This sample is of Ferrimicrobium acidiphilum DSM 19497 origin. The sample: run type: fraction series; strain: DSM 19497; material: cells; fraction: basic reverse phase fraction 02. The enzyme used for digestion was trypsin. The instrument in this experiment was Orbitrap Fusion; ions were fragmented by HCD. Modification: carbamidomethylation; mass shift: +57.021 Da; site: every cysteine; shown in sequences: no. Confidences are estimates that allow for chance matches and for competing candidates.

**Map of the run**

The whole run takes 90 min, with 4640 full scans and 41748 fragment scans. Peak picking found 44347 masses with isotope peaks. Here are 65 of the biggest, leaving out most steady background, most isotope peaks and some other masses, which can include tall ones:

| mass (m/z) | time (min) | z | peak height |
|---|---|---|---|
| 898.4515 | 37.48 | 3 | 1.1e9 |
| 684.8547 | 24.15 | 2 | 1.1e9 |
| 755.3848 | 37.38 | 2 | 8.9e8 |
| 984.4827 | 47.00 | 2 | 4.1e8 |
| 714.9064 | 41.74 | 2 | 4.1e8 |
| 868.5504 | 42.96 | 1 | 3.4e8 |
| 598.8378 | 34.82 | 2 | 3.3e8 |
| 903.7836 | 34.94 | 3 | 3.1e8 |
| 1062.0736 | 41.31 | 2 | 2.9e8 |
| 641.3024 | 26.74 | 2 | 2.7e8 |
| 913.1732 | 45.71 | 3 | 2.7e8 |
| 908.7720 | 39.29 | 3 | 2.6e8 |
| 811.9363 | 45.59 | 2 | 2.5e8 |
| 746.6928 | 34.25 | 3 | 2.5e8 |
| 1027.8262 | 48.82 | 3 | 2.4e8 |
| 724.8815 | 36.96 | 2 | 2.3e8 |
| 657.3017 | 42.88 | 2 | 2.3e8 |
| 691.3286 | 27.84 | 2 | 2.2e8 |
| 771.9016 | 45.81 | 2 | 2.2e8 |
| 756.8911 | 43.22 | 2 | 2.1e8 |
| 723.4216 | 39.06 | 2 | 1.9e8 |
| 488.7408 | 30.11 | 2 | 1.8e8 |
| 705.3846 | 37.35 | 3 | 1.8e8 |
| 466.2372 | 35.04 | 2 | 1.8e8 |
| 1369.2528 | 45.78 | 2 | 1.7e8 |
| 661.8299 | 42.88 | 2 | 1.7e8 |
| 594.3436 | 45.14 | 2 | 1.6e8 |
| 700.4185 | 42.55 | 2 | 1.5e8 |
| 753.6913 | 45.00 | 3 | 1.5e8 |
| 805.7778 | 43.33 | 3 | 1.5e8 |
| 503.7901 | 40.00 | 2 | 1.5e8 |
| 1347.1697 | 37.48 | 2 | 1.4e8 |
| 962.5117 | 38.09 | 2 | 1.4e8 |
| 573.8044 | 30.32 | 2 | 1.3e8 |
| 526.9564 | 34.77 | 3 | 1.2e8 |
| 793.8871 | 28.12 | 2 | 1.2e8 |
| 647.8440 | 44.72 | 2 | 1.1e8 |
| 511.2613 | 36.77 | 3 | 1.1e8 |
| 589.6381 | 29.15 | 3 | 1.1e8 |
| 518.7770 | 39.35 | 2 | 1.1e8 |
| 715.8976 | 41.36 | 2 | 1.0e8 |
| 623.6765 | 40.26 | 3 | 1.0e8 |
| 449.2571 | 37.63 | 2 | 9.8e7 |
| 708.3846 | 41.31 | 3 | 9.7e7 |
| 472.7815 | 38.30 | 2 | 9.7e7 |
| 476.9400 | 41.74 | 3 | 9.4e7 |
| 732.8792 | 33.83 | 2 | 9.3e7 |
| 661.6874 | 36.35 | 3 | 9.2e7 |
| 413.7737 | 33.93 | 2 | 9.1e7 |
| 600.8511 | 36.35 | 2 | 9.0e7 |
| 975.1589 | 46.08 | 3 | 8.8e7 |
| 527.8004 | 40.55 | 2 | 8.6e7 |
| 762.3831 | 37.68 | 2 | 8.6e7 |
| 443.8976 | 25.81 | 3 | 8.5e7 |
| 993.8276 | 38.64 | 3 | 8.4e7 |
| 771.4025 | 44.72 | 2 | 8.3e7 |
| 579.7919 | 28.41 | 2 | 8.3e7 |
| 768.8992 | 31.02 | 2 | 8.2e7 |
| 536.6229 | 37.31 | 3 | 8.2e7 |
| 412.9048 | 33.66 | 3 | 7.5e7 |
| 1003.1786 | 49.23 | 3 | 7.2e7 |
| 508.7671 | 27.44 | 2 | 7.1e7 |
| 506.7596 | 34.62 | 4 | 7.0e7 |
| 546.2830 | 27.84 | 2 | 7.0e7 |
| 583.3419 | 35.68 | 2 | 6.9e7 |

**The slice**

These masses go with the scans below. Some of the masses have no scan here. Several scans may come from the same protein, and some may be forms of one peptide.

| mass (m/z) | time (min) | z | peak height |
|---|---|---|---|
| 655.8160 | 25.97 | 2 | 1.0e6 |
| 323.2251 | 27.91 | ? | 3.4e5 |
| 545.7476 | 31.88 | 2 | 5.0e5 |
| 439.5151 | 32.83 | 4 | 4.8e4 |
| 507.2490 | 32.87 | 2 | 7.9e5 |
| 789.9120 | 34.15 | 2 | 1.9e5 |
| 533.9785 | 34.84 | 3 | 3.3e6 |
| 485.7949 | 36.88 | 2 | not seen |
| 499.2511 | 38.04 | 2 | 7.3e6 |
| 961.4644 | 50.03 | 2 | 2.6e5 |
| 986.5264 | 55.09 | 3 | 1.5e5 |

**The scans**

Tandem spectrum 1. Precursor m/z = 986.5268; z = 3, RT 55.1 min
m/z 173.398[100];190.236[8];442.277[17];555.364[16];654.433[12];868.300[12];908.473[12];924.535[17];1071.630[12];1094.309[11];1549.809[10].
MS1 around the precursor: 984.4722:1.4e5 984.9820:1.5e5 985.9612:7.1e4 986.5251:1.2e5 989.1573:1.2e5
Marked peaks: 442.277 y4+; 555.364 y5+; 654.433 y6+; 1071.630 y10+
Best candidate: LTGLTIEQM(+15.99)DIVELNEAFAAQVLPVAR
Reliability: 0.60

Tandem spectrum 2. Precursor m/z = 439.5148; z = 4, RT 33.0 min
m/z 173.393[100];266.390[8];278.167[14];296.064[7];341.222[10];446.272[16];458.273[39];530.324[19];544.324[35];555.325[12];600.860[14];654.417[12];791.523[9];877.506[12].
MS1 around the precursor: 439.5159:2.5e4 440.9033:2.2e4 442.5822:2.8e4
Marked peaks: 458.273 y4+; 555.325 y5+; 278.167 y5++; 877.506 b8+; 544.324 b10++; 600.860 b11++
Best candidate: RVVGQLSHPLLPPSVR
Reliability: 0.90

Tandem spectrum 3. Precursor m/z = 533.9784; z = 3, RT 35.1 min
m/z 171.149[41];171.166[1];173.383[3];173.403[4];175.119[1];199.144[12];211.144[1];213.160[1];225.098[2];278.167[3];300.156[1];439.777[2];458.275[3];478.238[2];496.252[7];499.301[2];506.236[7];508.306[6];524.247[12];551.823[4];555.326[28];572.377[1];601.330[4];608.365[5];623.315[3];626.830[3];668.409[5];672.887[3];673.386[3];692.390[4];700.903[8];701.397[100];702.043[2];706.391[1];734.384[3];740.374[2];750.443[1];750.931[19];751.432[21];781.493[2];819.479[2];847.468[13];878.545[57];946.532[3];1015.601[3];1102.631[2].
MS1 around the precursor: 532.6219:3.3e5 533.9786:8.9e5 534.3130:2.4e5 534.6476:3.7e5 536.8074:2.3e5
Compared with scan 2, this peptide measures about 155.12 Da lighter. The peaks in common include that scan's y4+, y5+ and y5++.
Marked peaks: 175.119 y1+; 458.275 y4+; 555.326 y5+; 278.167 y5++; 668.409 y6+; 781.493 y7+; 878.545 y8+; 439.777 y8++; 1015.601 y9+; 508.306 y9++; 1102.631 y10+; 551.823 y10++; 608.365 y11++; 672.887 y12++; 701.397 y13++; 750.931 y14++; 199.144 b2+; 499.301 y9-H2O++; 692.390 y13-H2O++; 171.149 a2+; 211.144 internal-PL; 225.098 internal-SH; 300.156 internal-GQ(+0.98)L; 673.386 y12++ M+1; 751.432 y14++ M+1
Best candidate: VVGQ(+0.98)LSHPLLPPSVR
Reliability: 0.99

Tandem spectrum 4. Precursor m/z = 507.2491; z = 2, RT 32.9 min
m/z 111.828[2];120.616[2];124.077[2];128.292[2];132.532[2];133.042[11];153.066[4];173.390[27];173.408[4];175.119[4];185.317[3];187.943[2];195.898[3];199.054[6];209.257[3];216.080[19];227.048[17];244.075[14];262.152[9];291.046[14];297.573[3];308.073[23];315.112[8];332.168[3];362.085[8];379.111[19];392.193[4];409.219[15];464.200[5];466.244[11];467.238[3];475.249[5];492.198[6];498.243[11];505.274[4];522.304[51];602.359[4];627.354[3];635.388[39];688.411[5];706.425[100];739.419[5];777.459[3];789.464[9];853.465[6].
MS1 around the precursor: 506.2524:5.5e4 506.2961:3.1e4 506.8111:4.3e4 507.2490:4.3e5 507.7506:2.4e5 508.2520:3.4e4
Marked peaks: 175.119 y1+; 262.152 y2+; 409.219 y3+; 522.304 y4+; 635.388 y5+; 706.425 y6+; 853.465 y7+; 308.073 b2+; 379.111 b3+; 492.198 b4+; 392.193 y3-NH3+; 505.274 y4-NH3+; 688.411 y6-H2O+; 789.464 y7-CH4SO+; 244.075 b2-CH4SO+; 315.112 b3-CH4SO+; 133.042 a1+; 464.200 a4+; 475.249 p-CH4SO++; 498.243 p-H2O++
Best candidate: CM(+15.99)AILFSR
Reliability: 0.99

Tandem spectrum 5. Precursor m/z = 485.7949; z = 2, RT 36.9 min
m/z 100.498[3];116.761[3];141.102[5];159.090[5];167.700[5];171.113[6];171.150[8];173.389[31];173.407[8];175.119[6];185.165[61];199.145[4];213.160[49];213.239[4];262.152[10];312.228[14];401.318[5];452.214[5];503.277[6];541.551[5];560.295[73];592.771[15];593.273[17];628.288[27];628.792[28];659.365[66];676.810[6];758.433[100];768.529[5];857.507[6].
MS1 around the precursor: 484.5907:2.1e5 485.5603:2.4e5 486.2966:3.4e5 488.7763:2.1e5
Marked peaks: 175.119 y1+; 503.277 y4+; 560.295 y5+; 659.365 y6+; 758.433 y7+; 857.507 y8+; 213.160 b2+; 312.228 b3+; 185.165 a2+; 171.150 internal-VV-CO; 199.145 internal-VV; 159.090 imm(W)
Best candidate: LVVVGAWAR
Reliability: 0.99

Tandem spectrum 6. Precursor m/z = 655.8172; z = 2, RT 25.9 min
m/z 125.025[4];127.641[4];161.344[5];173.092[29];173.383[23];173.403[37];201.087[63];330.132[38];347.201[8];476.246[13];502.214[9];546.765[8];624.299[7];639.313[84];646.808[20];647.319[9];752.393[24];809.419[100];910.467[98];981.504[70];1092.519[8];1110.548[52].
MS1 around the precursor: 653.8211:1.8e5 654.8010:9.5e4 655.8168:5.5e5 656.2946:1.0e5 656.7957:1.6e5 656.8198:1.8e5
Marked peaks: 347.201 y3+; 476.246 y4+; 639.313 y5+; 752.393 y6+; 809.419 y7+; 910.467 y8+; 981.504 y9+; 1110.548 y10+; 201.087 b2+; 330.132 b3+; 502.214 b5+; 1092.519 y10-H2O+; 546.765 y10-H2O++; 173.092 a2+; 646.808 p-H2O++
Best candidate: AEEATGIYETAR
Reliability: 0.99

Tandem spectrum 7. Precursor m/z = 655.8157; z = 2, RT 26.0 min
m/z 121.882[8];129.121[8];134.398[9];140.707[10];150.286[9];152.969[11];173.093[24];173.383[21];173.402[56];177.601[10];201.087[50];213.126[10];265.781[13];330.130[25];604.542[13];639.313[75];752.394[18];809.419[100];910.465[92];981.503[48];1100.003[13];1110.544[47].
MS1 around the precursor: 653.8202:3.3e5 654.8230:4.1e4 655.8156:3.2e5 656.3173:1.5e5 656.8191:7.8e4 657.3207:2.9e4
The same precursor as scan 6 and at about the same time. Recurring here: that scan's b2+, b3+, y5+, y6+, y7+, y8+, y9+ and y10+.
Marked peaks: 639.313 y5+; 752.394 y6+; 809.419 y7+; 910.465 y8+; 981.503 y9+; 1110.544 y10+; 201.087 b2+; 330.130 b3+; 173.093 a2+
Best candidate: AEEATGIYETAR
Reliability: 0.99

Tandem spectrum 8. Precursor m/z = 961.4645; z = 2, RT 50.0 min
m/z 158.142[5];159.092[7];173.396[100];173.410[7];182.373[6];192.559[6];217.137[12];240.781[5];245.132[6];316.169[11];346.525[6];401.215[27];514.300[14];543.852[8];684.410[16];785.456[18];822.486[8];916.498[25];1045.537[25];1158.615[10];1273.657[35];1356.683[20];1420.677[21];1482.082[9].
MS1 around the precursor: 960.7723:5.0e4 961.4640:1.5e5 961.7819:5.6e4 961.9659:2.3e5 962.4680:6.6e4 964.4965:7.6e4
Marked peaks: 401.215 y3+; 514.300 y4+; 684.410 y6+; 785.456 y7+; 916.498 y8+; 1045.537 y9+; 1158.615 y10+; 1273.657 y11+; 1420.677 y12+; 245.132 b2+; 316.169 b3+; 1356.683 y12-CH4SO+; 217.137 a2+; 159.092 imm(W)
Best candidate: MLAWM(+15.99)DLEMTGLLPER
Reliability: 0.95

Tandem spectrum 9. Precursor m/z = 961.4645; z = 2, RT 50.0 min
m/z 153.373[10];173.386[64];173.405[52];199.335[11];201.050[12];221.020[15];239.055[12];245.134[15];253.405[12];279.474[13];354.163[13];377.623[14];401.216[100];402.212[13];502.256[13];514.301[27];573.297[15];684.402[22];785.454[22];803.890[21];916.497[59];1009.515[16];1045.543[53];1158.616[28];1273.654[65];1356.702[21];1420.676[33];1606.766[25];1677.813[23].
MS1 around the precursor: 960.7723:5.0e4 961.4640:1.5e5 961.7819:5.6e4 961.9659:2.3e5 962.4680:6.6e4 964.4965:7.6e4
Same precursor as scan 8 and at about the same time. The peaks in common include scan 8's y4+, y6+, y7+, y8+, y9+, y10+, y11+ and y12+.
Marked peaks: 401.216 y3+; 514.301 y4+; 684.402 y6+; 785.454 y7+; 916.497 y8+; 1045.543 y9+; 1158.616 y10+; 1273.654 y11+; 1420.676 y12+; 1606.766 y13+; 803.890 y13++; 1677.813 y14+; 245.134 b2+; 502.256 b4+
Best candidate: MLAWM(+15.99)DLEMTGLLPER
Reliability: 0.99

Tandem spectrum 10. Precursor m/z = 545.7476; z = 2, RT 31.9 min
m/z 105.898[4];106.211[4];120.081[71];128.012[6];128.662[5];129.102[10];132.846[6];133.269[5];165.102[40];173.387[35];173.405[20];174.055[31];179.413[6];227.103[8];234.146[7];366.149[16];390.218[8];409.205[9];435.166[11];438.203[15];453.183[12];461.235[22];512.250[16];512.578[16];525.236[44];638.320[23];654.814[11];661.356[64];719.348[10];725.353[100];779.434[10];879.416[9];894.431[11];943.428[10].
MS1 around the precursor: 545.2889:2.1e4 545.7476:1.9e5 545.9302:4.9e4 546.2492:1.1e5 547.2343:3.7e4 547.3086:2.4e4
Marked peaks: 234.146 y2+; 438.203 y4+; 525.236 y5+; 638.320 y6+; 725.353 y7+; 943.428 y8+; 366.149 b2+; 453.183 b3+; 129.102 y1-H2O+; 461.235 y5-CH4SO+; 661.356 y7-CH4SO+; 435.166 b3-H2O+; 120.081 imm(F)
Best candidate: FW(+31.99)SLSGM(+15.99)SK
Reliability: 0.90

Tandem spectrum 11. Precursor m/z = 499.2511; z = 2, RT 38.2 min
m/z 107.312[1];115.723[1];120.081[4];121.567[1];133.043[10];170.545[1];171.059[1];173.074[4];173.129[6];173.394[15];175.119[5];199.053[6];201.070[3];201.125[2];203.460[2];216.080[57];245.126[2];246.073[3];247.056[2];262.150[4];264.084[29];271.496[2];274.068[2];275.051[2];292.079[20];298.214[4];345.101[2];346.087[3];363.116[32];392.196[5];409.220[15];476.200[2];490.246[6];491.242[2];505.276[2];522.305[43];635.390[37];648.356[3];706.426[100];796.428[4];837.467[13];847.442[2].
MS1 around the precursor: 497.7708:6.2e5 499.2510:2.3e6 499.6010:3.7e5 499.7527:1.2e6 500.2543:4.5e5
Compared with scan 4, the neutral mass is about 16.00 Da lighter. Recurring here: that scan's y1+, y2+, y3+, y4+, y5+ and y6+. Shifted by that mass: scan 4's b2+ to 292.079, b3+ to 363.116, b4+ to 476.200, y7+ to 837.467.
Marked peaks: 175.119 y1+; 262.150 y2+; 409.220 y3+; 522.305 y4+; 635.390 y5+; 706.426 y6+; 837.467 y7+; 292.079 b2+; 363.116 b3+; 476.200 b4+; 245.126 y2-NH3+; 392.196 y3-NH3+; 505.276 y4-NH3+; 274.068 b2-H2O+; 133.043 a1+; 264.084 a2+; 490.246 p-H2O++; 298.214 internal-AIL; 120.081 imm(F)
Best candidate: CMAILFSR
Reliability: 0.99

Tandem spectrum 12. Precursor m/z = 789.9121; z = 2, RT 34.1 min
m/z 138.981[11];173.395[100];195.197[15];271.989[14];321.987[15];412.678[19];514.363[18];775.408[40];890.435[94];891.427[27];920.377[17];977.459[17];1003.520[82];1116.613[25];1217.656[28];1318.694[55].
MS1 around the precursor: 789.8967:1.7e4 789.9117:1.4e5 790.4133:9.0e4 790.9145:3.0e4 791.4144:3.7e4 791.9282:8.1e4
Marked peaks: 775.408 y8+; 890.435 y9+; 1003.520 y10+; 1116.613 y11+; 1217.656 y12+; 1318.694 y13+
Best candidate: IM(+15.99)TTLLN(+0.98)GLATSNGR
Reliability: 0.90

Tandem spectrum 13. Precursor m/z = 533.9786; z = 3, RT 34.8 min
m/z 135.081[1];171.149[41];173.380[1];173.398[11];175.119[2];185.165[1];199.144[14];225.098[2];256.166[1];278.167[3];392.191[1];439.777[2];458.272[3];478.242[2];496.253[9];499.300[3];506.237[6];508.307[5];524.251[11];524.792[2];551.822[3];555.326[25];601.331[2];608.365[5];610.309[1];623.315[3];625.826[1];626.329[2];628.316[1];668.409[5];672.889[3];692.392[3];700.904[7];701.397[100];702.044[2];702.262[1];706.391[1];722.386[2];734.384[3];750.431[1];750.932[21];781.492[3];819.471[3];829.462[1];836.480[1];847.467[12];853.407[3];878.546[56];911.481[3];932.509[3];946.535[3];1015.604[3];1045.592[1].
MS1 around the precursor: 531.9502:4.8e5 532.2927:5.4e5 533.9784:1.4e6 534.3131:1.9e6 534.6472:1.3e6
The same precursor as scan 3 and at about the same time. Shared peaks include scan 3's y8++, y9+, y9++, y10++, y11++, y12++, y13++ and y14++.
Marked peaks: 175.119 y1+; 458.272 y4+; 555.326 y5+; 278.167 y5++; 668.409 y6+; 781.492 y7+; 878.546 y8+; 439.777 y8++; 1015.604 y9+; 508.307 y9++; 551.822 y10++; 608.365 y11++; 672.889 y12++; 701.397 y13++; 750.932 y14++; 199.144 b2+; 256.166 b3+; 722.386 b7+; 499.300 y9-H2O++; 692.392 y13-H2O++; 171.149 a2+; 225.098 internal-SH
Best candidate: VVGQ(+0.98)LSHPLLPPSVR
Reliability: 0.99

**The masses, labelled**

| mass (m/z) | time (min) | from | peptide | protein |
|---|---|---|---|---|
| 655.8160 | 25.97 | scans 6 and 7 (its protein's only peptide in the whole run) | AEEATGIYETAR | sufS (rests on one peptide) |
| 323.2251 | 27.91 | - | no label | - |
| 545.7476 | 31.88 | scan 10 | FW(+31.99)SLSGM(+15.99)SK | Outer membrane protein assembly factor BamB (A0A0D8FPZ5) |
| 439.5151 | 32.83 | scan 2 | RVVGQLSHPLLPPSVR | Outer membrane protein assembly factor BamB (A0A0D8FPZ5) |
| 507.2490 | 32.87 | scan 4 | CM(+15.99)AILFSR | Outer membrane protein assembly factor BamB (A0A0D8FPZ5) |
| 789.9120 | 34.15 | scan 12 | IM(+15.99)TTLLN(+0.98)GLATSNGR | pcaF2 |
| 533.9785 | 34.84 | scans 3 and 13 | VVGQ(+0.98)LSHPLLPPSVR | Outer membrane protein assembly factor BamB (A0A0D8FPZ5) |
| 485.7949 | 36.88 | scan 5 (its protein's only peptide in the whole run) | LVVVGAWAR | ChbG/HpnK family deacetylase (A0A0D8FY14) (rests on one peptide) |
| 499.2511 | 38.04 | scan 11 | CMAILFSR | Outer membrane protein assembly factor BamB (A0A0D8FPZ5) |
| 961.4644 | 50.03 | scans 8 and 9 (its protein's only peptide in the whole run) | MLAWM(+15.99)DLEMTGLLPER | orn (rests on one peptide) |
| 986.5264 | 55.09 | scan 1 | LTGLTIEQM(+15.99)DIVELNEAFAAQVLPVAR (uncertain) | pcaF2, if the peptide is right |

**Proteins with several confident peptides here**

- Scans 2, 3, 4, 10, 11 and 13: 4 peptides of Outer membrane protein assembly factor BamB (FEAC_29150, A0A0D8FPZ5). These scans cover residues 41-56, 84-92 and 122-129 of its 343 residues.